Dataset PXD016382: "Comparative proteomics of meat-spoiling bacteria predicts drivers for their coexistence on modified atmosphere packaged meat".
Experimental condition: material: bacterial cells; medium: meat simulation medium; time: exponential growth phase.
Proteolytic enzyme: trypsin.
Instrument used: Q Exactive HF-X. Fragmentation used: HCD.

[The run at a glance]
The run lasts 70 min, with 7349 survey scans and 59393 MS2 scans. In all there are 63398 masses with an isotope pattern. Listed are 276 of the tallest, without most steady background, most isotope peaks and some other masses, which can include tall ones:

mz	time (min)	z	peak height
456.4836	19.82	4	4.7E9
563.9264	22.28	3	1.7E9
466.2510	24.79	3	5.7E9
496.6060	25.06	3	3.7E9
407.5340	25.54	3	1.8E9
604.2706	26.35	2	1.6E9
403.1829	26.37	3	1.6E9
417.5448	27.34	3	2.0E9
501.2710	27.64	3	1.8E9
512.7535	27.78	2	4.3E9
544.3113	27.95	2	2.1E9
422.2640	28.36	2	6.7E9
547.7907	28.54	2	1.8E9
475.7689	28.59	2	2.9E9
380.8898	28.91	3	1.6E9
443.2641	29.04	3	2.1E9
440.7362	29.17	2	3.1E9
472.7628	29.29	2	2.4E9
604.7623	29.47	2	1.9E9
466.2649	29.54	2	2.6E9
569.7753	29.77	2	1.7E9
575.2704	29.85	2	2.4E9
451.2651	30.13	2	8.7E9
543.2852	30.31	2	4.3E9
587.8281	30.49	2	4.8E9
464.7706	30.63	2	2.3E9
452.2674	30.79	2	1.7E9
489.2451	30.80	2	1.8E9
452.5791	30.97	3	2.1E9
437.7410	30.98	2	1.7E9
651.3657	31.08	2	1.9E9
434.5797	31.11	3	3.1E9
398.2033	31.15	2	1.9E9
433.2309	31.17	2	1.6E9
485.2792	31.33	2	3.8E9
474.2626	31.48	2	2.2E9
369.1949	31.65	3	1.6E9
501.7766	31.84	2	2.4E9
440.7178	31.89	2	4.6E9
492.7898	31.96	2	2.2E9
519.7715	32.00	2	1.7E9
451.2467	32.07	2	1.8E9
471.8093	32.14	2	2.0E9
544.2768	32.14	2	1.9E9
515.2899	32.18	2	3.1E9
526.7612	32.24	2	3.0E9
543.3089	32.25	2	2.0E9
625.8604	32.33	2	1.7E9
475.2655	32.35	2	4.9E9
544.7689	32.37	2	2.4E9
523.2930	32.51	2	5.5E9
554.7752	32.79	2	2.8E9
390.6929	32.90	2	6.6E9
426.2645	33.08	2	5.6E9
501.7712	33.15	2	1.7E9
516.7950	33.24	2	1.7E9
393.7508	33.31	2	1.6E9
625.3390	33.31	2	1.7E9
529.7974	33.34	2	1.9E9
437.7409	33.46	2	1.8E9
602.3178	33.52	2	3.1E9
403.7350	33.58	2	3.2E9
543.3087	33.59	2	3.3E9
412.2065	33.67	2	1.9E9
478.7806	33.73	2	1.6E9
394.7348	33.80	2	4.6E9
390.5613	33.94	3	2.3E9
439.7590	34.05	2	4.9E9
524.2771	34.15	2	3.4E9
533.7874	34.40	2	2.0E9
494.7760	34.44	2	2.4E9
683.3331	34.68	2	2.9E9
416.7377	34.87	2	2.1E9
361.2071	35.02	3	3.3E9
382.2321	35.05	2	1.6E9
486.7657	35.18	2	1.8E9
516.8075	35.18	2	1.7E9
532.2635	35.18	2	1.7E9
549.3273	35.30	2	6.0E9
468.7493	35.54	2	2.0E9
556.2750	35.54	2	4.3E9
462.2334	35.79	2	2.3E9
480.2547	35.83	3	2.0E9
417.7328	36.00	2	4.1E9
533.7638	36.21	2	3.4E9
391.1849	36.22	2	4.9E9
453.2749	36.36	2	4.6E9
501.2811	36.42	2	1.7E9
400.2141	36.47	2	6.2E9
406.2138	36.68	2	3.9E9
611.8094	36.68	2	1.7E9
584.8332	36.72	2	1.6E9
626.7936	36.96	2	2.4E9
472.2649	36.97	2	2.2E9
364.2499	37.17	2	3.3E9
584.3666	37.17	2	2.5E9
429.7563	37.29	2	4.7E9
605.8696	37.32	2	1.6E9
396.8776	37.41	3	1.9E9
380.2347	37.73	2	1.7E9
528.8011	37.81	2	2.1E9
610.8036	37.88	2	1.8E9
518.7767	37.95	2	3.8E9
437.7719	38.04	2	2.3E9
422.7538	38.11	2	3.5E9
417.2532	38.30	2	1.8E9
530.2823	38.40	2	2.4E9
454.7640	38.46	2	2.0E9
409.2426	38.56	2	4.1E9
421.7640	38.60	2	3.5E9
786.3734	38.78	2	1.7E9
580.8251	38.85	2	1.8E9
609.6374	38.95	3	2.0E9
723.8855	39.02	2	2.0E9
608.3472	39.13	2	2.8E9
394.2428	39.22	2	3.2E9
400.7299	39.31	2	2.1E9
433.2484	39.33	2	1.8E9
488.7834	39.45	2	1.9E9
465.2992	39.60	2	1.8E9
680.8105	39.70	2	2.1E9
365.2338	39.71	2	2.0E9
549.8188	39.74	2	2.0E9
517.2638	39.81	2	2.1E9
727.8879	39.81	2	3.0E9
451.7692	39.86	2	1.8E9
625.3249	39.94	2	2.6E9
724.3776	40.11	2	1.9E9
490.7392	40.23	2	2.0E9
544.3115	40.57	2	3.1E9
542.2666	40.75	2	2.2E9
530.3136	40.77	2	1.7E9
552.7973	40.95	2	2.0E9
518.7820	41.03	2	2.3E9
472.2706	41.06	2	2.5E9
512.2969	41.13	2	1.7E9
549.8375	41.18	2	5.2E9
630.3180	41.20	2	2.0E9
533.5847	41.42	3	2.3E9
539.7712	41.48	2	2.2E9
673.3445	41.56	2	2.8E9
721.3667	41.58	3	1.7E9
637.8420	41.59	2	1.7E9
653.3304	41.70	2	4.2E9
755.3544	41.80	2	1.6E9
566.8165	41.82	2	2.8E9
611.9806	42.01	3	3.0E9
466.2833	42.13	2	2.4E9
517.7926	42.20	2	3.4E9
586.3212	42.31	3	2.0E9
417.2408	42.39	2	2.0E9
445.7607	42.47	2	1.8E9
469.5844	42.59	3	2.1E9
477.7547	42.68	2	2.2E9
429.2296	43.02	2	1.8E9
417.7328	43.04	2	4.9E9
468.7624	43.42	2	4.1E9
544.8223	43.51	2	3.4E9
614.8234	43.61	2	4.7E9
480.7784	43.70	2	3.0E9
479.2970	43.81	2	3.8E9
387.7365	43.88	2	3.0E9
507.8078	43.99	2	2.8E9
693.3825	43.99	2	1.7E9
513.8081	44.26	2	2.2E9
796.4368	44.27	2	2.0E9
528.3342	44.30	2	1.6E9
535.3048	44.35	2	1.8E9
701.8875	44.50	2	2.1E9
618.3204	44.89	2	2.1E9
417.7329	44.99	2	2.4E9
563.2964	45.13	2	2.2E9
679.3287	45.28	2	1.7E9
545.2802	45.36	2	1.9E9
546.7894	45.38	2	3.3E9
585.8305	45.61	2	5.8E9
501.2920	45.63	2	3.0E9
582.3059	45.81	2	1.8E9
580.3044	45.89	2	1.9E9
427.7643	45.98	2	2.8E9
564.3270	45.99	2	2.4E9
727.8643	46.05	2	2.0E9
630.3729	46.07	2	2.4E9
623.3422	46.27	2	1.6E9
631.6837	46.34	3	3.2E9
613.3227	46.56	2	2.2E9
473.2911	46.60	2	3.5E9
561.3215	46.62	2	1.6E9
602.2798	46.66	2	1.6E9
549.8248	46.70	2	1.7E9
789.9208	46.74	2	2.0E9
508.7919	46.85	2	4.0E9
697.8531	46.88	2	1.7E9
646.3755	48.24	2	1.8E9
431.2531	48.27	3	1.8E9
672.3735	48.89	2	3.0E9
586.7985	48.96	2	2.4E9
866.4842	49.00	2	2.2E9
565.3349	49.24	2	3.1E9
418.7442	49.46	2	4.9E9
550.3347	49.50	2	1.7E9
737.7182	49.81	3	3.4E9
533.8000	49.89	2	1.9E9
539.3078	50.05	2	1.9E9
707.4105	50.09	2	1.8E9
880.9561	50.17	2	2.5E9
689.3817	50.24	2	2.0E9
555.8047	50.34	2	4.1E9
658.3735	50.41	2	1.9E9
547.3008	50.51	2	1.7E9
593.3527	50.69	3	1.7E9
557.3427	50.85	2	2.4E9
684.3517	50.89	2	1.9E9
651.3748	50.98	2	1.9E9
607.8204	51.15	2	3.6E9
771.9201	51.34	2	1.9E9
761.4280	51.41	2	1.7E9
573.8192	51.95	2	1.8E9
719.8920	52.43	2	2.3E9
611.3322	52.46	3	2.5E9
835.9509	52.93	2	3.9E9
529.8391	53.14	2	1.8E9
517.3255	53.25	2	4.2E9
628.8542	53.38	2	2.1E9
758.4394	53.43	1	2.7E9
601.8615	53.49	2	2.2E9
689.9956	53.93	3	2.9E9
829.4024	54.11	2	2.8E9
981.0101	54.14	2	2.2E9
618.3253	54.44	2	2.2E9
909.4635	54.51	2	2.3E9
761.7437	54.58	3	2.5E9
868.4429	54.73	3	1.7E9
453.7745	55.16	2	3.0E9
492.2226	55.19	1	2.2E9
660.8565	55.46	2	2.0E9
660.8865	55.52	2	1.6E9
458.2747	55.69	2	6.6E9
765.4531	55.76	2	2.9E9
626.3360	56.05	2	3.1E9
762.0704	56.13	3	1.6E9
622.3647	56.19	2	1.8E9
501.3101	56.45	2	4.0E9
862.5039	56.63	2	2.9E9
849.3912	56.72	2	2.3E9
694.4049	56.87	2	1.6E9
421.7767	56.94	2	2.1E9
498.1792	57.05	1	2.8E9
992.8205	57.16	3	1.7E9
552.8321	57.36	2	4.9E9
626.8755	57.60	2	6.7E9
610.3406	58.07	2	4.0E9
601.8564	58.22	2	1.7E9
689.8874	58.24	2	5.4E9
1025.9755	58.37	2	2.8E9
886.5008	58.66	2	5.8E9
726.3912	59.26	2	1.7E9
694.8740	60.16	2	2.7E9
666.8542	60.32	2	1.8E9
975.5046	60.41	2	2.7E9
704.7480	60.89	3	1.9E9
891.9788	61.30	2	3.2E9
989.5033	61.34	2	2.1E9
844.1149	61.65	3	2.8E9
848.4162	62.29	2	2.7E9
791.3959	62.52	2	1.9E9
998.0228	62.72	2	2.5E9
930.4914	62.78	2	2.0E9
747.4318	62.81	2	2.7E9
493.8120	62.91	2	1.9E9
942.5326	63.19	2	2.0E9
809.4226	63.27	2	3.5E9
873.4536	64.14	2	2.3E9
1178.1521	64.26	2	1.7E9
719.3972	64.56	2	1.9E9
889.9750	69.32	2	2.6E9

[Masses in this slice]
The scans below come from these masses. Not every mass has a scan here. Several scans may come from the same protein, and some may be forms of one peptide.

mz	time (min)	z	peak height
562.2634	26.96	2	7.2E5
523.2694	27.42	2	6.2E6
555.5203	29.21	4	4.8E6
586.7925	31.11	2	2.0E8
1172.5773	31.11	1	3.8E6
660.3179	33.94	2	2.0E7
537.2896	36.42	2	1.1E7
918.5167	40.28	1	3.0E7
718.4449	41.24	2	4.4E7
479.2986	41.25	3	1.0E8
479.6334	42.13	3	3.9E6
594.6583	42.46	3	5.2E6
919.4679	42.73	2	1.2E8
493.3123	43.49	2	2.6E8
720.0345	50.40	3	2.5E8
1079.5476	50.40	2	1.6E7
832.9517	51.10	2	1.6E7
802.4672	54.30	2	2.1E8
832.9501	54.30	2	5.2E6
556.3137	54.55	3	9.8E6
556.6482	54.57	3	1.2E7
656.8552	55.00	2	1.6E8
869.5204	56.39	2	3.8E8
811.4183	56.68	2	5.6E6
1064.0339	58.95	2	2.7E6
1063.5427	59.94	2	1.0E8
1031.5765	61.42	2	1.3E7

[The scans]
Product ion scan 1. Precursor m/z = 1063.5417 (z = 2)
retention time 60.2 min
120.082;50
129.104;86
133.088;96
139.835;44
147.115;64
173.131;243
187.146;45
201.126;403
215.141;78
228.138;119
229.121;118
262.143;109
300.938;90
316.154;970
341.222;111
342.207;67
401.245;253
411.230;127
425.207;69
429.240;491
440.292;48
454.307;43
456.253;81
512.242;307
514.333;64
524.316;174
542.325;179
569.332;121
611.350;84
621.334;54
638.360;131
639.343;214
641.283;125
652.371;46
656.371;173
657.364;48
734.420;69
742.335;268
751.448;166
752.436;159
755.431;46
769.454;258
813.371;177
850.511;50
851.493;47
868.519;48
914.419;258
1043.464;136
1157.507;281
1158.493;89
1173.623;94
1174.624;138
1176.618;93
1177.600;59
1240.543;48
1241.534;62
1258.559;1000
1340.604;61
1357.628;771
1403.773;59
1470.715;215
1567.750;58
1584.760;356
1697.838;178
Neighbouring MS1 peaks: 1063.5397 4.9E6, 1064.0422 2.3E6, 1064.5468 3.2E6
Fragment annotation: 129.104 [y1-H2O], 147.115 [y1], 173.131 [a2], 201.126 [b2], 228.138 [internal-LN], 229.121 [internal-DI], 262.143 [y2], 316.154 [b3], 341.222 [internal-ILN], 342.207 [internal-DIL], 401.245 [a4], 411.230 [b4-H2O], 425.207 [y3], 429.240 [b4], 440.292 [internal-LNLV], 454.307 [internal-ILNL], 456.253 [internal-DILN], 512.242 [y4], 514.333 [a5], 524.316 [b5-H2O], 542.325 [b5], 638.360 [b6-H2O], 639.343 [b6-NH3], 641.283 [y5], 656.371 [b6], 742.335 [y6], 751.448 [b7-H2O], 769.454 [b7], 813.371 [y7], 850.511 [b8-H2O], 851.493 [b8-NH3], 868.519 [b8], 914.419 [y8], 1043.464 [y9], 1157.507 [y10], 1240.543 [y11-H2O], 1241.534 [y11-NH3], 1258.559 [y11], 1340.604 [y12-NH3], 1357.628 [y12], 1470.715 [y13], 1584.760 [y14], 1697.838 [y15]
Shortlist:
1. TVDILNLVTNETATESYDK, secure, 99%
From: FAD-dependent oxidoreductase (KIJ12_04950, A0A9Q3XSW9)

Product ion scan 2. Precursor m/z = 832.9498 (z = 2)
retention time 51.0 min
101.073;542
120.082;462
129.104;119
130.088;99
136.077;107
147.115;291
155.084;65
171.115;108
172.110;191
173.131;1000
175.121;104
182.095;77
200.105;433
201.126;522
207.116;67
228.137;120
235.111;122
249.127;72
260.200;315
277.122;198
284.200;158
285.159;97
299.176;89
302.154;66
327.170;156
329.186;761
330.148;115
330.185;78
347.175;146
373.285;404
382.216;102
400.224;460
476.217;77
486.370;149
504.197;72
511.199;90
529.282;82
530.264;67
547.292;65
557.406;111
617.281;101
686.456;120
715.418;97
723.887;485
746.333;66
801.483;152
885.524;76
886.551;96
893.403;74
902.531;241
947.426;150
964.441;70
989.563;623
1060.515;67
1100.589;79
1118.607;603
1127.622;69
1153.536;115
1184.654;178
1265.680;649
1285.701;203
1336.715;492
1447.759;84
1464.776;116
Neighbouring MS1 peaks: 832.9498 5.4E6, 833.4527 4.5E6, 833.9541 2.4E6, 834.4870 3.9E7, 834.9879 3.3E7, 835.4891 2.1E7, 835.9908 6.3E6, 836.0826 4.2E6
Fragment annotation: 101.073 [imm Q], 120.082 [imm F], 129.104 [y1-H2O], 130.088 [y1-NH3], 147.115 [y1], 172.110 [internal-QA-CO], 173.131 [a2], 200.105 [internal-QA], 201.126 [b2], 228.137 [internal-VQ], 249.127 [internal-FE-CO], 260.200 [y2], 277.122 [internal-FE], 299.176 [internal-VQA], 329.186 [b3], 347.175 [internal-QAF], 373.285 [y3], 382.216 [b4-H2O], 400.224 [b4], 476.217 [internal-QAFE], 486.370 [y4], 529.282 [b5-H2O], 530.264 [b5-NH3], 547.292 [b5], 557.406 [y5], 686.456 [y6], 723.887 [y13-H2O^2+], 801.483 [y7], 902.531 [y8], 989.563 [y9], 1100.589 [y10-H2O], 1118.607 [y10], 1265.680 [y11], 1336.715 [y12], 1447.759 [y13-NH3], 1464.776 [y13]
Shortlist:
1. TVQAFESTDEAIIIK, secure, 99%
From: FAD-dependent oxidoreductase (KIJ12_04950, A0A9Q3XSW9)

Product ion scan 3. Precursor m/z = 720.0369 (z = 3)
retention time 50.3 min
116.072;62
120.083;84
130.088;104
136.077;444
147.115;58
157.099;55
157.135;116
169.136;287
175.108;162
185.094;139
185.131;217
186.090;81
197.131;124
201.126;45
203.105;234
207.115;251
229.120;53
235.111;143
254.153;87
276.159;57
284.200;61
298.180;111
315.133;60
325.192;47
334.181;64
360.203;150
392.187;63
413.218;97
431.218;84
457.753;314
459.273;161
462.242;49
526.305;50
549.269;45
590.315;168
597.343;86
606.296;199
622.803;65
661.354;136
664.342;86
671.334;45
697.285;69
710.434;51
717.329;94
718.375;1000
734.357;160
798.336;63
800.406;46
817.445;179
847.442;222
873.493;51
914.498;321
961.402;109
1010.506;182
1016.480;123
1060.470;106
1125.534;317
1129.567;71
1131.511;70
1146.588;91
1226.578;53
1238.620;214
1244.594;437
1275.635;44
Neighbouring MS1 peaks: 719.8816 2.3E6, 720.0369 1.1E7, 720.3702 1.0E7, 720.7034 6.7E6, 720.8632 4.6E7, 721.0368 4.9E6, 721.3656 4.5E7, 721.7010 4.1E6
Fragment annotation: 136.077 [imm Y], 157.099 [internal-VG], 157.135 [a2], 169.136 [internal-PV-CO], 185.131 [b2], 186.090 [internal-GQ], 197.131 [internal-PV], 201.126 [internal-DL-CO], 229.120 [internal-DL], 254.153 [internal-PVG], 284.200 [b3], 325.192 [internal-PVGA], 334.181 [internal-AVY], 360.203 [y3], 457.753 [y9^2+], 459.273 [y4], 590.315 [y5], 622.803 [b11^2+], 661.354 [y6], 671.334 [y13-NH3^2+], 718.375 [y7], 800.406 [b7], 817.445 [y8], 914.498 [y9], 1016.480 [b9], 1129.567 [b10], 1226.578 [b11-H2O], 1244.594 [b11]
Shortlist:
1. IAVYTHDTDLDPVGAMVGQR, secure, 99%
From: Transcription termination/antitermination protein NusA (nusA, A0A9Q3SXR6)
Likely co-fragmented peptide: TTLDYLQGSWEK [z=2] - 147.115 [y1], 203.105 [b2], 276.159 [y2], 431.218 [b4], 462.242 [y3], 606.296 [y5], 734.357 [y6], 847.442 [y7], 1010.506 [y8], 1125.534 [y9], 1238.620 [y10]

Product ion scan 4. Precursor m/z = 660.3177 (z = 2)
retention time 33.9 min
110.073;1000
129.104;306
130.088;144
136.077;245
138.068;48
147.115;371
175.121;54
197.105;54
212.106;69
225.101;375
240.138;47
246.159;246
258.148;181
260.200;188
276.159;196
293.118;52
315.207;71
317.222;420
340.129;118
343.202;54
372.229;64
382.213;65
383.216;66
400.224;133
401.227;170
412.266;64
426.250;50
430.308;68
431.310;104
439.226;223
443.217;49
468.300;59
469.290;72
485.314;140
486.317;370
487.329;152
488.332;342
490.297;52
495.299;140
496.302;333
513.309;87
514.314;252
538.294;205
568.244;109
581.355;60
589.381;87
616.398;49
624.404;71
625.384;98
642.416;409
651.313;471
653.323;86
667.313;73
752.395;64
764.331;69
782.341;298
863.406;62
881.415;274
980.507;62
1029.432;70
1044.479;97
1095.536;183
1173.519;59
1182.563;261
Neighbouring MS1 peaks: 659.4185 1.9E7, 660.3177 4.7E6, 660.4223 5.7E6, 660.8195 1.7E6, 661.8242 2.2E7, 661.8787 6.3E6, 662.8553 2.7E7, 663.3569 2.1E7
Fragment annotation: 110.073 [imm H], 129.104 [y1-H2O], 130.088 [y1-NH3], 136.077 [imm Y], 147.115 [y1], 197.105 [a2], 225.101 [b2], 258.148 [y2-H2O], 276.159 [y2], 293.118 [internal-YE], 340.129 [b3], 439.226 [y3], 443.217 [internal-DVEV], 538.294 [y4], 568.244 [b5], 651.313 [parent-H2O^2+], 653.323 [y5], 667.313 [b6], 752.395 [y6], 764.331 [b7-H2O], 782.341 [b7], 863.406 [b8-H2O], 881.415 [b8], 980.507 [y8], 1044.479 [b9], 1095.536 [y9], 1173.519 [b10], 1182.563 [y10]
Shortlist:
1. HSDVEVDVYEK, secure, 99%
From: FAD-dependent oxidoreductase (KIJ12_04950, A0A9Q3XSW9)

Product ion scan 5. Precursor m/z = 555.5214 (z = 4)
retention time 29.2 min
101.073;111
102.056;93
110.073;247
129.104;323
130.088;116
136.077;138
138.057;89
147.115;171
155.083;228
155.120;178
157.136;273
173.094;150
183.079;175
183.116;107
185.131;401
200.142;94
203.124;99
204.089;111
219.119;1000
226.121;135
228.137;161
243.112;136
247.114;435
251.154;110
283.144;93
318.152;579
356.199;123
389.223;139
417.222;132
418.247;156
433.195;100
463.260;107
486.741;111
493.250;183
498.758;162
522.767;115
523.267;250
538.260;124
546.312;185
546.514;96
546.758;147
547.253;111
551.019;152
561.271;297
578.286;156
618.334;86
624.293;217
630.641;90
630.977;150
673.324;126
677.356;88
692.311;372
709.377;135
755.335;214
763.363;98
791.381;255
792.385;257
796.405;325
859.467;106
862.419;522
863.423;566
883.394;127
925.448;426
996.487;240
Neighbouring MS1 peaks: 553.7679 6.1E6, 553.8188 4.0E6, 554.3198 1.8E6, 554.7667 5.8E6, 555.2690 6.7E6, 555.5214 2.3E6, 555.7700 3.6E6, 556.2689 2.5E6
Fragment annotation: 102.056 [a1], 110.073 [imm H], 129.104 [y1-H2O], 130.088 [y1-NH3], 147.115 [y1], 173.094 [a2], 183.079 [b2-H2O], 463.260 [y4], 498.758 [y9-H2O^2+], 538.260 [b6-H2O], 551.019 [parent-NH3^4+], 578.286 [y5], 630.641 [y16^3+], 630.977 [y16^3+ iso1], 673.324 [y18^3+], 677.356 [y6], 763.363 [y13^2+], 796.405 [y7-H2O]
Shortlist:
1. EAGANIHMNHEVTHVDTTNK at M+1, probable, 90%
From: FAD-dependent oxidoreductase (KIJ12_04950, A0A9Q3XSW9)

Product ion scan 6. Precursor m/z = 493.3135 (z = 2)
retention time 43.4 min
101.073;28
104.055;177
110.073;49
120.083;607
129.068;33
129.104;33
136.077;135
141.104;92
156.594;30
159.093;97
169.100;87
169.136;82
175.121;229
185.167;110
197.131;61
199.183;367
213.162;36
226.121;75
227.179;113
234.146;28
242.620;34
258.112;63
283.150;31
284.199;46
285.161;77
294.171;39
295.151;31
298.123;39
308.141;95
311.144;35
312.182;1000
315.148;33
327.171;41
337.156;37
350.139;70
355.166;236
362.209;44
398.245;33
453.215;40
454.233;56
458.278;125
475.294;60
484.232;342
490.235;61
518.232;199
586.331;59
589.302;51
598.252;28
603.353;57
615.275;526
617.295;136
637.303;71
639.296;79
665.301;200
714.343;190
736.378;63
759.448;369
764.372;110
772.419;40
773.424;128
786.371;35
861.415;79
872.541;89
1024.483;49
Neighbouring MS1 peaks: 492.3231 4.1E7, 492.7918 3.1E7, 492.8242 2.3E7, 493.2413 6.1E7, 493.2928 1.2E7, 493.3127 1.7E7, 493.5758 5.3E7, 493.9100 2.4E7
Fragment annotation: 101.073 [imm Q], 129.104 [y1-H2O], 199.183 [a2], 227.179 [b2], 234.146 [y2], 284.199 [b3], 362.209 [y3], 475.294 [y4], 586.331 [y5-NH3], 603.353 [y5], 759.448 [y7], 872.541 [y8]
Shortlist:
1. ILGVQLQSK, probable, 90%
From: FAD-dependent oxidoreductase (KIJ12_04950, A0A9Q3XSW9)
Likely co-fragmented peptide: VPAGEYFVMGDHR [z=3] - 175.121 [y1], 197.131 [b2], 312.182 [y2], 454.233 [b5], 484.232 [y4], 615.275 [y5], 714.343 [y6], 764.372 [b7], 861.415 [y7], 1024.483 [y8]

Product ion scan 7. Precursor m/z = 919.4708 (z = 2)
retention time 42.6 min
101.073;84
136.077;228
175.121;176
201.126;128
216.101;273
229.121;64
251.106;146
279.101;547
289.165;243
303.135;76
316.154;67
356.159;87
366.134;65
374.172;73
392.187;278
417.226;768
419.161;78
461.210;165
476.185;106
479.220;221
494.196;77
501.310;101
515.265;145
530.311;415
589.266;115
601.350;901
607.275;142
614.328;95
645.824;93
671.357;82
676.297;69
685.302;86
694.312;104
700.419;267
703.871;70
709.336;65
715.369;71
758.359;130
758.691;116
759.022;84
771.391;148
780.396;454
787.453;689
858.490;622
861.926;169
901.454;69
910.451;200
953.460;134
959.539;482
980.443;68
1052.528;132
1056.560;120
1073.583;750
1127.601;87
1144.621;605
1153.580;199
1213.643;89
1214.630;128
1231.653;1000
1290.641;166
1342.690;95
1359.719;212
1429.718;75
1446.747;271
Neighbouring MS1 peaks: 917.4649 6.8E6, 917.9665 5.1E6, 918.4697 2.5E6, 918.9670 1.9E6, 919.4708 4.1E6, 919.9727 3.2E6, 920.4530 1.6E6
Fragment annotation: 101.073 [imm Q], 136.077 [imm Y], 175.121 [y1], 201.126 [internal-IS], 216.101 [internal-SQ], 229.121 [internal-DI], 251.106 [a2], 279.101 [b2], 289.165 [y2], 303.135 [internal-SQS], 316.154 [internal-DIS], 374.172 [b3-H2O], 392.187 [b3], 417.226 [y3], 461.210 [b4-H2O], 479.220 [b4], 530.311 [y4], 589.266 [b5-H2O], 601.350 [y5], 607.275 [b5], 671.357 [y13-H2O^2+], 676.297 [b6-H2O], 694.312 [b6], 700.419 [y6], 715.369 [y14-NH3^2+], 787.453 [y7], 858.490 [y8], 959.539 [y9], 980.443 [b9], 1056.560 [y10-NH3], 1073.583 [y10], 1127.601 [y11-NH3], 1144.621 [y11], 1213.643 [y12-H2O], 1214.630 [y12-NH3], 1231.653 [y12], 1342.690 [y13-NH3], 1359.719 [y13], 1429.718 [y14-NH3], 1446.747 [y14]
Shortlist:
1. YDISQSANTASVAIQNR, secure, 99%
From: FAD-dependent oxidoreductase (KIJ12_04950, A0A9Q3XSW9)

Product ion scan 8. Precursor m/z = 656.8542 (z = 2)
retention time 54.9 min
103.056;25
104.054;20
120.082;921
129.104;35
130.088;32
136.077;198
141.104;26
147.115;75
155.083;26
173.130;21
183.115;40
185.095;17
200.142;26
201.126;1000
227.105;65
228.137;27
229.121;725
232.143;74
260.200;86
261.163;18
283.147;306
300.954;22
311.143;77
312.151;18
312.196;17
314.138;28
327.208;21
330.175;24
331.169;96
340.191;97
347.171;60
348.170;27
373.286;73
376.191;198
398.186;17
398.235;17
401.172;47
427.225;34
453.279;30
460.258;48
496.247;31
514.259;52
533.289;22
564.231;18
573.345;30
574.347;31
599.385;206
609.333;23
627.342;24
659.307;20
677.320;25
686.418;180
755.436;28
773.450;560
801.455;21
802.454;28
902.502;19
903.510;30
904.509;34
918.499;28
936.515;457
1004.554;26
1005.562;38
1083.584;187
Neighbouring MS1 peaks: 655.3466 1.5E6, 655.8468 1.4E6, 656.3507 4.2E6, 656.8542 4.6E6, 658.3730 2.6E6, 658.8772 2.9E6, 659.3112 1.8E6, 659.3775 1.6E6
Fragment annotation: 120.082 [imm F], 129.104 [y1-H2O], 130.088 [y1-NH3], 136.077 [imm Y], 147.115 [y1], 185.095 [internal-SP], 201.126 [a2], 227.105 [internal-PE], 229.121 [b2], 260.200 [y2], 261.163 [internal-LF], 283.147 [internal-FY-CO], 311.143 [internal-FY], 314.138 [internal-SPE], 340.191 [internal-PEI], 373.286 [y3], 376.191 [b3], 401.172 [internal-SSPE], 427.225 [internal-SPEI], 453.279 [internal-PEIL], 533.289 [y9-H2O^2+], 599.385 [y5], 686.418 [y6], 755.436 [y7-H2O], 773.450 [y7], 918.499 [y8-H2O], 936.515 [y8], 1083.584 [y9]
Shortlist:
1. DLFYSSPEILK at M+1, secure, 99%
From: FAD-dependent oxidoreductase (KIJ12_04950, A0A9Q3XSW9)

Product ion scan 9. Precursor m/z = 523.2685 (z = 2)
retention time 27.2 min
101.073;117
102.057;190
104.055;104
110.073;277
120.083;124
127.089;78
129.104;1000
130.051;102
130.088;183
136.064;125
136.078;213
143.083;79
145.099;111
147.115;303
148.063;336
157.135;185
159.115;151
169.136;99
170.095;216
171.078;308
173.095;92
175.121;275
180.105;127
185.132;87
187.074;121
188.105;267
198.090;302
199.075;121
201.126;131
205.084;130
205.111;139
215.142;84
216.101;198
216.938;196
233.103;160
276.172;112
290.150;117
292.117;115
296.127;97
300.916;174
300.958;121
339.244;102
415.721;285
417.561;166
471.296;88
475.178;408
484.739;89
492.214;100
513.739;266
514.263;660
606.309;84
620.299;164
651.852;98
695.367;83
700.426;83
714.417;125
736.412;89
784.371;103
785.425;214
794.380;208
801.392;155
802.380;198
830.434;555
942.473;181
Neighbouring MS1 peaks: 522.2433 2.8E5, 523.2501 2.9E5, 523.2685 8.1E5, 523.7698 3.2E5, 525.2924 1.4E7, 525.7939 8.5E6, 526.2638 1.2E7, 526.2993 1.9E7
Fragment annotation: 101.073 [a1], 102.057 [imm E], 130.051 [y1-H2O], 148.063 [y1], 187.074 [y2-H2O], 188.105 [a2], 198.090 [b2-H2O], 199.075 [b2-NH3], 205.084 [y2], 216.101 [b2], 292.117 [y3], 296.127 [b3-NH3], 339.244 [internal-PLK], 415.721 [y8^2+], 514.263 [parent-H2O^2+], 620.299 [y6], 736.412 [b7-H2O], 830.434 [y8]
Shortlist:
1. QSPLKAESGE, secure, 98%
From: Transcription termination/antitermination protein NusA (nusA, A0A9Q3SXR6)

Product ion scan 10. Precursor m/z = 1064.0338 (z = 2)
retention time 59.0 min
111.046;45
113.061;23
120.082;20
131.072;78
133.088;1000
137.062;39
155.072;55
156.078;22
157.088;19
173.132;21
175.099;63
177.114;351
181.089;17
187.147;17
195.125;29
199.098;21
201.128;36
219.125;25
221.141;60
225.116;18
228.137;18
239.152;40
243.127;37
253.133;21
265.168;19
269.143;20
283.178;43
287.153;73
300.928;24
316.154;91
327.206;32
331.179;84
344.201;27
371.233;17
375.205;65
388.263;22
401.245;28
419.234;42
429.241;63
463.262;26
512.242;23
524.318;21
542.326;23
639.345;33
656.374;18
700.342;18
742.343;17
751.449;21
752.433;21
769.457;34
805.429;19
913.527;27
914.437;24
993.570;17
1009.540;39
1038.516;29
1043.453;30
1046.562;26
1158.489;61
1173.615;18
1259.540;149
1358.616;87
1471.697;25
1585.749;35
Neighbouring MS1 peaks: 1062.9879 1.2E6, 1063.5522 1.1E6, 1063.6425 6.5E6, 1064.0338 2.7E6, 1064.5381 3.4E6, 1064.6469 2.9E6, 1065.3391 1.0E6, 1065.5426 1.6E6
Relative to scan 1, this peptide measures about 0.98 Da heavier. Recurring here: scan 1's b3, b4, b5, b6, b7, y4, y6 and y9. Moved by the same mass: scan 1's y10 to 1158.489, y11 to 1259.540, y12 to 1358.616, y13 to 1471.697, y14 to 1585.749.
Fragment annotation: 173.132 [a2], 201.128 [b2], 316.154 [b3], 327.206 [internal-NLV], 401.245 [a4], 429.241 [b4], 512.242 [y4], 524.318 [b5-H2O], 542.326 [b5], 639.345 [b6-NH3], 656.374 [b6], 742.343 [y6], 751.449 [b7-H2O], 752.433 [b7-NH3], 769.457 [b7], 1043.453 [y9], 1158.489 [y10], 1259.540 [y11], 1358.616 [y12], 1471.697 [y13], 1585.749 [y14]
Shortlist:
1. TVDILNLVTN(deam)ETATESYDK, secure, 98%
From: FAD-dependent oxidoreductase (KIJ12_04950, A0A9Q3XSW9)

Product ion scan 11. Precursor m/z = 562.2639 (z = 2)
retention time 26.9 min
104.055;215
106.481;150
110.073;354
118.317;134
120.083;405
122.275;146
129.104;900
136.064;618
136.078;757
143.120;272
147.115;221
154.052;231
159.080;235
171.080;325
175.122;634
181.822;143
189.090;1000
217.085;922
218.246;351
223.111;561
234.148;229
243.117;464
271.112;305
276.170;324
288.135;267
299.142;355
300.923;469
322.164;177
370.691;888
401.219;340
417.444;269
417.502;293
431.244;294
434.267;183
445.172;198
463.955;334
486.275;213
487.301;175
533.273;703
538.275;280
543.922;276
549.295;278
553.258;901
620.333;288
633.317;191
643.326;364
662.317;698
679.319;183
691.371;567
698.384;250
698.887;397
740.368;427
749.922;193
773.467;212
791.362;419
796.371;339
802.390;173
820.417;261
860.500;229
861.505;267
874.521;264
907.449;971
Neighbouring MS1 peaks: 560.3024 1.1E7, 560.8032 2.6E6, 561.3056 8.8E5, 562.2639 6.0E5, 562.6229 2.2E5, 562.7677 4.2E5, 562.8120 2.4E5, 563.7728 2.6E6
Fragment annotation: 129.104 [y1-H2O], 147.115 [y1], 189.090 [a2], 217.085 [b2], 234.148 [y2], 434.267 [y4], 549.295 [y5], 553.258 [parent-H2O^2+], 620.333 [y6], 691.371 [y7], 820.417 [y8], 907.449 [y9]
Shortlist:
1. SESEAAN(deam)SLSK, secure, 99%
From: Transcription termination/antitermination protein NusA (nusA, A0A9Q3SXR6)

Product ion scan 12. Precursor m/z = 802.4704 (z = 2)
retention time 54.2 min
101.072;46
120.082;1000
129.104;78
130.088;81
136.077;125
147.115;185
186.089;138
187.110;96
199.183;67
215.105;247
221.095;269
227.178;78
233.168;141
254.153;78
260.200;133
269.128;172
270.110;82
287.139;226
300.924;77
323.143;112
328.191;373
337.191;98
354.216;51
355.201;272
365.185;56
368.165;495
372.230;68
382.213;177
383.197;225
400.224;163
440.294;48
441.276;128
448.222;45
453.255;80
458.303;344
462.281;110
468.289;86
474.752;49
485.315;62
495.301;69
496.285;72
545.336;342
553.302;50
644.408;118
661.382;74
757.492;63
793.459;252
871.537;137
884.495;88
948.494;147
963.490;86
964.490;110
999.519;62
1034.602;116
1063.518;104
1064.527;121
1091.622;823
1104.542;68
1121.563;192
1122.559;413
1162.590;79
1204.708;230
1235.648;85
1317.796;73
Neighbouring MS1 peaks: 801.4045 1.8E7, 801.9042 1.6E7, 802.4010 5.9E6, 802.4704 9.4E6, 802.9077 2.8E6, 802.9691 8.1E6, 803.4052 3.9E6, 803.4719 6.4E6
Fragment annotation: 101.072 [a1], 129.104 [y1-H2O], 130.088 [y1-NH3], 136.077 [imm Y], 147.115 [y1], 186.089 [b2], 187.110 [internal-VS], 199.183 [internal-LI-CO], 227.178 [internal-LI], 260.200 [y2], 269.128 [b3-H2O], 270.110 [b3-NH3], 287.139 [b3], 372.230 [a4], 382.213 [b4-H2O], 383.197 [b4-NH3], 400.224 [b4], 440.294 [y4-H2O], 441.276 [y4-NH3], 448.222 [internal-IGYN], 458.303 [y4], 495.301 [b5-H2O], 496.285 [b5-NH3], 545.336 [y5], 553.302 [b6-NH3], 644.408 [y6], 757.492 [y7], 793.459 [parent-H2O^2+], 871.537 [y8], 1034.602 [y9], 1091.622 [y10], 1204.708 [y11], 1317.796 [y12]
Shortlist:
1. QGTLIGYNLVSPTIK, secure, 99%
From: FAD-dependent oxidoreductase (KIJ12_04950, A0A9Q3XSW9)
Likely co-fragmented peptide: YGFIGTGNMAQAMIK [z=2] - 221.095 [b2], 368.165 [b3], 462.281 [y4], 661.382 [y6], 963.490 [y9], 1121.563 [y11]

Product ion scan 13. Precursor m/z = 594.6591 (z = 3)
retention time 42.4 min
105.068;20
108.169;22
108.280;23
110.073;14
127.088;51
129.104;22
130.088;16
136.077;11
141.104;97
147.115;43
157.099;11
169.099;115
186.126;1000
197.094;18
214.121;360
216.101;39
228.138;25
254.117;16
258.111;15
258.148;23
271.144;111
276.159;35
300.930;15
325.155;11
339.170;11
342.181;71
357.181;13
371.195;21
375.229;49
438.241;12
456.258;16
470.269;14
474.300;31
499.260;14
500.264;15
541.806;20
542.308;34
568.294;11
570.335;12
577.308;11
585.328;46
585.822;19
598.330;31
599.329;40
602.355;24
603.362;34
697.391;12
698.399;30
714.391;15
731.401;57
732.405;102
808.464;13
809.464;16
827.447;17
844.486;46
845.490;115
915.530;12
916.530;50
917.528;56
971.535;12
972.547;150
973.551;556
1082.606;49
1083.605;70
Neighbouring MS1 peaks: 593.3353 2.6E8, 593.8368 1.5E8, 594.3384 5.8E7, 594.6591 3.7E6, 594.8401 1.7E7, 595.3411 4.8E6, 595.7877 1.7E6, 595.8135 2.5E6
Fragment annotation: 129.104 [a2], 130.088 [y1-NH3], 136.077 [imm Y], 147.115 [y1], 157.099 [b2], 258.148 [y2-H2O], 276.159 [y2], 375.229 [y3], 585.328 [b5-H2O], 845.490 [y7]
Shortlist:
1. VGWLFNYGRKDAVEK, favoured, 80%
2. none of these, outside chance, 20%

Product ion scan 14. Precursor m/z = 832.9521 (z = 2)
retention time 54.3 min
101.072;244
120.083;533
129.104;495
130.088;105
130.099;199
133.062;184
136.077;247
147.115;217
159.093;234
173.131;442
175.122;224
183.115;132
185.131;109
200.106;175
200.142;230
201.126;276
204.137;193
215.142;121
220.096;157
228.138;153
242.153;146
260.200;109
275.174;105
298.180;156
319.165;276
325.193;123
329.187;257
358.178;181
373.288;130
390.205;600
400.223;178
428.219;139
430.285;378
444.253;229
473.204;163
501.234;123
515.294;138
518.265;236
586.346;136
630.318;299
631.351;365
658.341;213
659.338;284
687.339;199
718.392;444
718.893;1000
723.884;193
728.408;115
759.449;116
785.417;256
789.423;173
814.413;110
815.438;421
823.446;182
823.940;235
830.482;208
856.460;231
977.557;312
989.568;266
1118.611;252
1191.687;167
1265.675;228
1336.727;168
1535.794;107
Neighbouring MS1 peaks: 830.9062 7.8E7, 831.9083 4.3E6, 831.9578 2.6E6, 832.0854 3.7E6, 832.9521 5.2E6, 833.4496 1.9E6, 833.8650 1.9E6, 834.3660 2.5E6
The same precursor as scan 2, but 3 min later. Recurring here: that scan's b4, y1, y2, y3, y9, y10, y11 and y12.
Fragment annotation: 101.072 [imm Q], 120.083 [imm F], 129.104 [y1-H2O], 130.088 [y1-NH3], 147.115 [y1], 173.131 [a2], 183.115 [b2-H2O], 201.126 [b2], 260.200 [y2], 329.187 [b3], 373.288 [y3], 400.223 [b4], 723.884 [y13-H2O^2+], 823.940 [parent-H2O^2+], 989.568 [y9], 1118.611 [y10], 1265.675 [y11], 1336.727 [y12]
Shortlist:
1. TVQAFESTDEAIIIK, secure, 99%
From: FAD-dependent oxidoreductase (KIJ12_04950, A0A9Q3XSW9)

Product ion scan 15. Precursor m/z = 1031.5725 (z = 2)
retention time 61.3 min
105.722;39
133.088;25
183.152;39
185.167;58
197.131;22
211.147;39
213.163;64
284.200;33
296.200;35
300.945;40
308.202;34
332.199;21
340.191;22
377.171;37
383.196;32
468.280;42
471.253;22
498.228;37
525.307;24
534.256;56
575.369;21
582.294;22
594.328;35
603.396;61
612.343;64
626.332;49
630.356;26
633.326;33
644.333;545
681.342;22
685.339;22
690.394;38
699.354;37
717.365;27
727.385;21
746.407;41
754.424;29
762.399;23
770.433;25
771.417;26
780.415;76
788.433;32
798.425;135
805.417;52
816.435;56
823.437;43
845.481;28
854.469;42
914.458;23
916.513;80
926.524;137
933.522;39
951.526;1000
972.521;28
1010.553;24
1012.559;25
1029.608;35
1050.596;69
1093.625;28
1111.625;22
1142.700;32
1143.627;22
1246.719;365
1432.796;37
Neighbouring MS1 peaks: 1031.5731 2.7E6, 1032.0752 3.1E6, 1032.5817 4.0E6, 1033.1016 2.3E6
Fragment annotation: 183.152 [internal-PI-CO], 185.167 [a2], 197.131 [internal-PV], 211.147 [internal-PI], 213.163 [b2], 284.200 [b3], 296.200 [internal-PVV], 308.202 [internal-PPI], 377.171 [y3], 383.196 [internal-PGID], 498.228 [internal-PGIDD], 525.307 [b6-H2O], 603.396 [internal-PVVPPI], 612.343 [b7-H2O], 630.356 [b7], 644.333 [y6], 780.415 [y15-NH3^2+], 798.425 [b8-H2O], 816.435 [b8], 854.469 [y8], 933.522 [y9-H2O], 951.526 [y9], 1012.559 [b10], 1050.596 [y10], 1093.625 [b11-H2O], 1111.625 [b11], 1246.719 [y12], 1432.796 [y13]
Shortlist:
1. LVATTGSWPVVPPIPGIDDK, probable, 90%
From: FAD-dependent oxidoreductase (KIJ12_04950, A0A9Q3XSW9)

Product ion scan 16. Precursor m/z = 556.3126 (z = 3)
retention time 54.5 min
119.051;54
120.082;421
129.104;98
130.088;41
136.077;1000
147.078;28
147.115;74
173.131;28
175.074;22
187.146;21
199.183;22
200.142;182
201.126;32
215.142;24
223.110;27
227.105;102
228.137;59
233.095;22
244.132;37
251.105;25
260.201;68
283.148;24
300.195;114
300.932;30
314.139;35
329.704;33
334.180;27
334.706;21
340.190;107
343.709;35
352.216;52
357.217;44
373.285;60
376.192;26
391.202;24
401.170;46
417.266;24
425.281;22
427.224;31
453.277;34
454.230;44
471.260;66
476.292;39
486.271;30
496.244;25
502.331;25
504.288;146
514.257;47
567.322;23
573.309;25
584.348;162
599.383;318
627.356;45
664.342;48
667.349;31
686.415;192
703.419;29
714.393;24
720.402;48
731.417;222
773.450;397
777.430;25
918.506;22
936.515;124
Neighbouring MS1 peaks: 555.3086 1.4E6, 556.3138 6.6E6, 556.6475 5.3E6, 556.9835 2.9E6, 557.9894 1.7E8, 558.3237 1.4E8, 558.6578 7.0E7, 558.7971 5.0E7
Fragment annotation: 120.082 [imm F], 129.104 [y1-H2O], 130.088 [y1-NH3], 136.077 [imm Y], 147.078 [internal-SS-CO], 147.115 [y1], 175.074 [internal-SS], 187.146 [y3^2+], 200.142 [a2], 223.110 [internal-YS-CO], 227.105 [internal-PE], 228.137 [b2], 233.095 [internal-YS-H2O], 244.132 [internal-KD], 251.105 [internal-YS], 260.201 [y2], 300.195 [y5^2+], 314.139 [internal-SPE], 334.706 [y6-H2O^2+], 340.190 [internal-PEI], 343.709 [y6^2+], 357.217 [internal-IKD], 373.285 [y3], 376.192 [internal-DLF], 401.170 [internal-SSPE], 427.224 [internal-SPEI], 453.277 [internal-PEIL], 454.230 [b4-NH3], 471.260 [b4], 502.331 [y4], 504.288 [internal-KDLF], 567.322 [b5-NH3], 584.348 [b5], 599.383 [y5], 686.415 [y6], 703.419 [a6], 714.393 [b6-NH3], 720.402 [y12^2+], 731.417 [b6], 773.450 [y7], 918.506 [y8-H2O], 936.515 [y8]
Shortlist:
1. NIKDLFYSSPEILK, secure, 99%
From: FAD-dependent oxidoreductase (KIJ12_04950, A0A9Q3XSW9)

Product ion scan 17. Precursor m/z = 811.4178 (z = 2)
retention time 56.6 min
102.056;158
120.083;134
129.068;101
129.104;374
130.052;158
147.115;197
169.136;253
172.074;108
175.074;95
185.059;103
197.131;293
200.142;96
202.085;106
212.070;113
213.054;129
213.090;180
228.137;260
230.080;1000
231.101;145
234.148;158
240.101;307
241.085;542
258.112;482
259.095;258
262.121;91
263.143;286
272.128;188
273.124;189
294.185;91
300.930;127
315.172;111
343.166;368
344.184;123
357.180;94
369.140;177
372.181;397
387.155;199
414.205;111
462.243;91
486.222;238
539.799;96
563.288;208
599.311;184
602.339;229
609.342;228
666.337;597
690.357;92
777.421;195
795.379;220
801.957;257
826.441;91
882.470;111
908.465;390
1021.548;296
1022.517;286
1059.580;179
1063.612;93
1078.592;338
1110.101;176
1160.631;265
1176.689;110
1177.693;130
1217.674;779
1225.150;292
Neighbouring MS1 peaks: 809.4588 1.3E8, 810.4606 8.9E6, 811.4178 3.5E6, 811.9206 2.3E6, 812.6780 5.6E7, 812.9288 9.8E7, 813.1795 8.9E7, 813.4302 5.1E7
Fragment annotation: 102.056 [imm E], 129.104 [y1-H2O], 147.115 [y1], 175.074 [b2], 258.112 [b3-H2O], 387.155 [b4-H2O], 462.243 [y3], 563.288 [y4], 609.342 [y10^2+], 777.421 [y6], 908.465 [y7], 1021.548 [y8], 1217.674 [y10]
Shortlist:
1. SSTEPVLMTITWEK, secure, 99%
From: FAD-dependent oxidoreductase (KIJ12_04950, A0A9Q3XSW9)

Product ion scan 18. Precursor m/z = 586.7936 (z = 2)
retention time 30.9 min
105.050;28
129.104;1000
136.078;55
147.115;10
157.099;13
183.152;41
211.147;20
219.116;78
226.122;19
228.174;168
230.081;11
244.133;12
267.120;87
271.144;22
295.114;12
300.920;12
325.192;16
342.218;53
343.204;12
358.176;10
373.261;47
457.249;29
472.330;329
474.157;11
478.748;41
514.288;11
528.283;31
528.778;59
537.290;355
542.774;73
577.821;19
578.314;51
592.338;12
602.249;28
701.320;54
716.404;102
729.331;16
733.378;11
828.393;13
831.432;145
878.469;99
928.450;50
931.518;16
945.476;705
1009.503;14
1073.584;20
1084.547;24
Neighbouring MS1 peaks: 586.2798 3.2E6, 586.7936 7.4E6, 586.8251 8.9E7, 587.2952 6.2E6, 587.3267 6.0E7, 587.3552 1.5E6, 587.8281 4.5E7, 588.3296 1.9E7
Fragment annotation: 129.104 [y1-H2O], 136.078 [imm Y], 147.115 [y1], 267.120 [a2], 295.114 [b2], 592.338 [y6], 878.469 [y9], 1009.503 [y10]
Shortlist:
1. YMGTQSTSGLK, probable, 90%
From: FAD-dependent oxidoreductase (KIJ12_04950, A0A9Q3XSW9)

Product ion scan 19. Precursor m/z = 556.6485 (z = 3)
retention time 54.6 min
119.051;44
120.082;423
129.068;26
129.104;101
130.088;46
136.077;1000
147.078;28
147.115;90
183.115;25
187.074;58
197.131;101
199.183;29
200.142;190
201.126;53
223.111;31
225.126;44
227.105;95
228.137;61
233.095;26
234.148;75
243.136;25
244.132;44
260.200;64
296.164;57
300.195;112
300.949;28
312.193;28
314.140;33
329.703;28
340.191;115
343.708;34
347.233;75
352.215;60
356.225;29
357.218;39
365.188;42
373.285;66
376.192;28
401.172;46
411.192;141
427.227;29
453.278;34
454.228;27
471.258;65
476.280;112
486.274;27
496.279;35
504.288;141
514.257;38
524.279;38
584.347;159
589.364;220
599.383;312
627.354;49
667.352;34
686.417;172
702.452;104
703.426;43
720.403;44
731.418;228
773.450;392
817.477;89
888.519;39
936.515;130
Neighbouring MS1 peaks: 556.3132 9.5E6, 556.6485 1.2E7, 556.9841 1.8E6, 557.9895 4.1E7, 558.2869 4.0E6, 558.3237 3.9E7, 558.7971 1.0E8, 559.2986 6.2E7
Fragment annotation: 120.082 [imm F], 129.104 [y1-H2O], 130.088 [y1-NH3], 136.077 [imm Y], 147.115 [y1], 200.142 [a2], 225.126 [internal-EI-H2O], 227.105 [internal-PE], 228.137 [b2], 243.136 [internal-EI], 244.132 [internal-KD], 260.200 [y2], 300.195 [y5^2+], 314.140 [internal-SPE], 340.191 [internal-PEI], 343.708 [y6^2+], 356.225 [internal-EIL], 357.218 [internal-IKD], 373.285 [y3], 376.192 [internal-DLF], 401.172 [internal-SSPE], 427.227 [internal-SPEI], 453.278 [internal-PEIL], 471.258 [b4], 504.288 [internal-KDLF], 584.347 [b5], 599.383 [y5], 686.417 [y6], 703.426 [a6], 720.403 [y12^2+], 731.418 [b6], 773.450 [y7], 936.515 [y8]
Shortlist:
1. NIKDLFYSSPEILK at M+1, secure, 99%
From: FAD-dependent oxidoreductase (KIJ12_04950, A0A9Q3XSW9)

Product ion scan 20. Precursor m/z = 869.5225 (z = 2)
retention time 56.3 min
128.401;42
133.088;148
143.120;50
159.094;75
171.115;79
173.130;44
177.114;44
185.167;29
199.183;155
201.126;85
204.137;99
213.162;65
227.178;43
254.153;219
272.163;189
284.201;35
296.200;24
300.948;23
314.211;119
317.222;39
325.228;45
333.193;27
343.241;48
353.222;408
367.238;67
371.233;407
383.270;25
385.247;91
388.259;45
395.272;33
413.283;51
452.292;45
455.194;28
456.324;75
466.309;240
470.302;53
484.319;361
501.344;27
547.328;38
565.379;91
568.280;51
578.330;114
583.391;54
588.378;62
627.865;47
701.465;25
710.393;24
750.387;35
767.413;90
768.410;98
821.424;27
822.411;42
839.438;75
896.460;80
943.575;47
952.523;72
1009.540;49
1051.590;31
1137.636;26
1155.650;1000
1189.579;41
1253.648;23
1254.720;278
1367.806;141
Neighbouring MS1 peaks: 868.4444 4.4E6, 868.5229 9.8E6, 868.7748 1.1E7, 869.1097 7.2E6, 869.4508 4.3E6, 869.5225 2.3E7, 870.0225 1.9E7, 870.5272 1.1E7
Fragment annotation: 143.120 [a2], 171.115 [b2], 173.130 [internal-VT-CO], 185.167 [internal-VI-CO], 201.126 [internal-VT], 204.137 [y2], 213.162 [internal-VI], 254.153 [b3-H2O], 272.163 [b3], 296.200 [internal-TVI-H2O], 314.211 [internal-TVI], 317.222 [y3], 343.241 [a4], 353.222 [b4-H2O], 371.233 [b4], 385.247 [internal-LSLA], 388.259 [y4], 413.283 [internal-VTVI], 455.194 [internal-PDNQ], 456.324 [a5], 466.309 [b5-H2O], 484.319 [b5], 501.344 [y5], 565.379 [b6-H2O], 568.280 [internal-PDNQL], 578.330 [y11^2+], 583.391 [b6], 588.378 [y6], 627.865 [y12^2+], 701.465 [y7], 943.575 [y9], 1137.636 [y11-H2O], 1155.650 [y11], 1254.720 [y12], 1367.806 [y13]
Shortlist:
1. AVTVIVPDNQLSLAIGK, secure, 99%
From: Transcription termination/antitermination protein NusA (nusA, A0A9Q3SXR6)
Likely co-fragmented peptide: IIDSQLSEHQAEGWLEGYTLTGR [z=3] - 227.178 [b2], 333.193 [y3], 547.328 [y5], 710.393 [y6], 767.413 [y7], 896.460 [y8], 1009.540 [y9]

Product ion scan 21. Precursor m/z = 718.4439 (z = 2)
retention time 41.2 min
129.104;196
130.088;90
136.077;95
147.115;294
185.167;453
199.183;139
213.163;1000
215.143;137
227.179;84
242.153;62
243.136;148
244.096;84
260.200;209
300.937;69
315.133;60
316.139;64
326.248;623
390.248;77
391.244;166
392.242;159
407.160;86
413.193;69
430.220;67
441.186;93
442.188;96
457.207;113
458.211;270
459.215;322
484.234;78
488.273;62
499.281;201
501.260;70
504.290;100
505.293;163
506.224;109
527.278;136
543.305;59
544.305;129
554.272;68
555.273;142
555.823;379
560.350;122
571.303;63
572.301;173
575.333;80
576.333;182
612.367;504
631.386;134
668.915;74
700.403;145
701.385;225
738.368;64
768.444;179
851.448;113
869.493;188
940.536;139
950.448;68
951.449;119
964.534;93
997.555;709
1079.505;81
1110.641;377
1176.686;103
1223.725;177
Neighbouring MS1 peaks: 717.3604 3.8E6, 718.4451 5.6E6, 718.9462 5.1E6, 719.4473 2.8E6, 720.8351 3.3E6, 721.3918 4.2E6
Fragment annotation: 129.104 [y1-H2O], 130.088 [y1-NH3], 147.115 [y1], 185.167 [a2], 199.183 [internal-II-CO], 213.163 [b2], 227.179 [internal-II], 242.153 [internal-IGA], 260.200 [y2], 326.248 [b3], 499.281 [y11^2+], 555.823 [y12^2+], 560.350 [y6], 612.367 [y13^2+], 631.386 [y7], 668.915 [y14^2+], 768.444 [y8], 869.493 [y9], 940.536 [y10], 997.555 [y11], 1110.641 [y12], 1176.686 [b13], 1223.725 [y13]
Shortlist:
1. VIIIGATHAGTAAIK, secure, 99%
From: FAD-dependent oxidoreductase (KIJ12_04950, A0A9Q3XSW9)

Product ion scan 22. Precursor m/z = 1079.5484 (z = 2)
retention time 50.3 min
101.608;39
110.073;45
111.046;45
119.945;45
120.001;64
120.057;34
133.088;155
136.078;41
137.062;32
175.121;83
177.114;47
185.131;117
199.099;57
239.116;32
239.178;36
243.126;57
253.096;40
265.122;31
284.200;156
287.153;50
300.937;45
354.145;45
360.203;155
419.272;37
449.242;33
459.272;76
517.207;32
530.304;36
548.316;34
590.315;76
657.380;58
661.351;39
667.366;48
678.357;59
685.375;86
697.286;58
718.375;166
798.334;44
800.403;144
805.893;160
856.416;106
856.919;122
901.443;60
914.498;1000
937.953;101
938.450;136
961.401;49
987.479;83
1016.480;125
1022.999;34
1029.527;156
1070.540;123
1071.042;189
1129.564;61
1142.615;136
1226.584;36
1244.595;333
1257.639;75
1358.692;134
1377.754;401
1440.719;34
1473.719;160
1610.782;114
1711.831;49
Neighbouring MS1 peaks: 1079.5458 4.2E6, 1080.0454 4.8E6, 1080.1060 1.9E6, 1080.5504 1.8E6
Same neutral mass as scan 3, in a different charge state and at about the same time. Shared peaks include scan 3's b10, b11, y3, y4, y5, y6, y7 and y9.
Fragment annotation: 110.073 [imm H], 136.078 [imm Y], 175.121 [y1], 185.131 [b2], 239.116 [internal-TH], 253.096 [internal-HD], 265.122 [internal-YT], 284.200 [b3], 354.145 [internal-THD], 360.203 [y3], 459.272 [y4], 517.207 [internal-YTHD], 530.304 [b5-H2O], 548.316 [b5], 590.315 [y5], 657.380 [a6], 661.351 [y6], 667.366 [b6-H2O], 685.375 [b6], 718.375 [y7], 800.403 [b7], 805.893 [y15^2+], 856.416 [y16^2+], 856.919 [y16^2+ iso1], 901.443 [b8], 914.498 [y9], 937.953 [y17^2+], 938.450 [y17^2+ iso1], 987.479 [y18^2+], 1016.480 [b9], 1022.999 [y19^2+], 1029.527 [y10], 1070.540 [parent-H2O^2+], 1071.042 [parent-NH3^2+], 1129.564 [b10], 1142.615 [y11], 1226.584 [b11-H2O], 1244.595 [b11], 1257.639 [y12], 1358.692 [y13], 1440.719 [b13], 1473.719 [y14], 1610.782 [y15], 1711.831 [y16]
Shortlist:
1. IAVYTHDTDLDPVGAMVGQR, secure, 99%
From: Transcription termination/antitermination protein NusA (nusA, A0A9Q3SXR6)

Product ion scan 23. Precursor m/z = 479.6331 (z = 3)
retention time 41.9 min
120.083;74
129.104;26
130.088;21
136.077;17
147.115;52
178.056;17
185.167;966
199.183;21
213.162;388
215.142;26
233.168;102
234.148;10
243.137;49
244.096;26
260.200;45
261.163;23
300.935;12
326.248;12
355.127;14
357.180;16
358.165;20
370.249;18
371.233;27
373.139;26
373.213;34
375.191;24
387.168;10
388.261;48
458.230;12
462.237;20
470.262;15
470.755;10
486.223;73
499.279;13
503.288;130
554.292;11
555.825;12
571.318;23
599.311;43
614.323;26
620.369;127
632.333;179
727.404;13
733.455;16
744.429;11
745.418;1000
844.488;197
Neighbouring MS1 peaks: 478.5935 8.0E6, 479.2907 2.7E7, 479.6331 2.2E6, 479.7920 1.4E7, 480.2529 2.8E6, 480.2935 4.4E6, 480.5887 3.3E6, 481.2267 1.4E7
Fragment annotation: 129.104 [y1-H2O], 130.088 [y1-NH3], 147.115 [y1], 185.167 [a2], 213.162 [b2], 260.200 [y2], 326.248 [b3], 499.279 [y11^2+], 555.825 [y12^2+]
Shortlist:
1. VIIIGATHAGTAAIK at M+1, probable, 85%
2. none of these, outside chance, 15%
From: FAD-dependent oxidoreductase (KIJ12_04950, A0A9Q3XSW9)

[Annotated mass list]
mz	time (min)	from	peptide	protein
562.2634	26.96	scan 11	SESEAAN(deam)SLSK	nusA
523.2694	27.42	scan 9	QSPLKAESGE	nusA
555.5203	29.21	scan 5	EAGANIHMNHEVTHVDTTNK at M+1	FAD-dependent oxidoreductase (A0A9Q3XSW9)
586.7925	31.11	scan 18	YMGTQSTSGLK	FAD-dependent oxidoreductase (A0A9Q3XSW9)
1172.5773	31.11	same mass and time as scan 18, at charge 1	YMGTQSTSGLK	FAD-dependent oxidoreductase (A0A9Q3XSW9)
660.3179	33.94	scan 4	HSDVEVDVYEK	FAD-dependent oxidoreductase (A0A9Q3XSW9)
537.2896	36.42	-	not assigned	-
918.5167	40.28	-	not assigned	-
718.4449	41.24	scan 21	VIIIGATHAGTAAIK	FAD-dependent oxidoreductase (A0A9Q3XSW9)
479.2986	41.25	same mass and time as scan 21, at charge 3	VIIIGATHAGTAAIK	FAD-dependent oxidoreductase (A0A9Q3XSW9)
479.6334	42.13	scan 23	VIIIGATHAGTAAIK at M+1	FAD-dependent oxidoreductase (A0A9Q3XSW9)
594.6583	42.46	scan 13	VGWLFNYGRKDAVEK (uncertain)	-
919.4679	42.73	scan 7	YDISQSANTASVAIQNR	FAD-dependent oxidoreductase (A0A9Q3XSW9)
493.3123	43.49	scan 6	ILGVQLQSK	FAD-dependent oxidoreductase (A0A9Q3XSW9)
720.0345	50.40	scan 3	IAVYTHDTDLDPVGAMVGQR	nusA
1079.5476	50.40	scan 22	IAVYTHDTDLDPVGAMVGQR	nusA
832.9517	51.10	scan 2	TVQAFESTDEAIIIK	FAD-dependent oxidoreductase (A0A9Q3XSW9)
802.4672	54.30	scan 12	QGTLIGYNLVSPTIK	FAD-dependent oxidoreductase (A0A9Q3XSW9)
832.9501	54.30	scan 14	TVQAFESTDEAIIIK	FAD-dependent oxidoreductase (A0A9Q3XSW9)
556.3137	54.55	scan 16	NIKDLFYSSPEILK	FAD-dependent oxidoreductase (A0A9Q3XSW9)
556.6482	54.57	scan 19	NIKDLFYSSPEILK at M+1	FAD-dependent oxidoreductase (A0A9Q3XSW9)
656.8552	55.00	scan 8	DLFYSSPEILK at M+1	FAD-dependent oxidoreductase (A0A9Q3XSW9)
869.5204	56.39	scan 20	AVTVIVPDNQLSLAIGK	nusA
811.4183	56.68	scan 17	SSTEPVLMTITWEK	FAD-dependent oxidoreductase (A0A9Q3XSW9)
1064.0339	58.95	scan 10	TVDILNLVTN(deam)ETATESYDK	FAD-dependent oxidoreductase (A0A9Q3XSW9)
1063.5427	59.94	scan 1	TVDILNLVTNETATESYDK	FAD-dependent oxidoreductase (A0A9Q3XSW9)
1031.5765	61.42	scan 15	LVATTGSWPVVPPIPGIDDK	FAD-dependent oxidoreductase (A0A9Q3XSW9)

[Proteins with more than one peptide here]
- Scans 1, 2, 4, 5, 6, 7, 8, 10, 12, 14, 15, 16, 17, 18, 19, 21 and 23: 13 peptides of FAD-dependent oxidoreductase (KIJ12_04950, A0A9Q3XSW9). These scans cover residues 3-17, 23-33, 54-126, 213-227, 305-330, 368-381 and 386-411 of its 448 residues.
- Scans 3, 9, 11, 20 and 22: 4 peptides of Transcription termination/antitermination protein NusA (nusA, A0A9Q3SXR6). These scans cover residues 238-257, 307-323 and 343-363 of its 363 residues.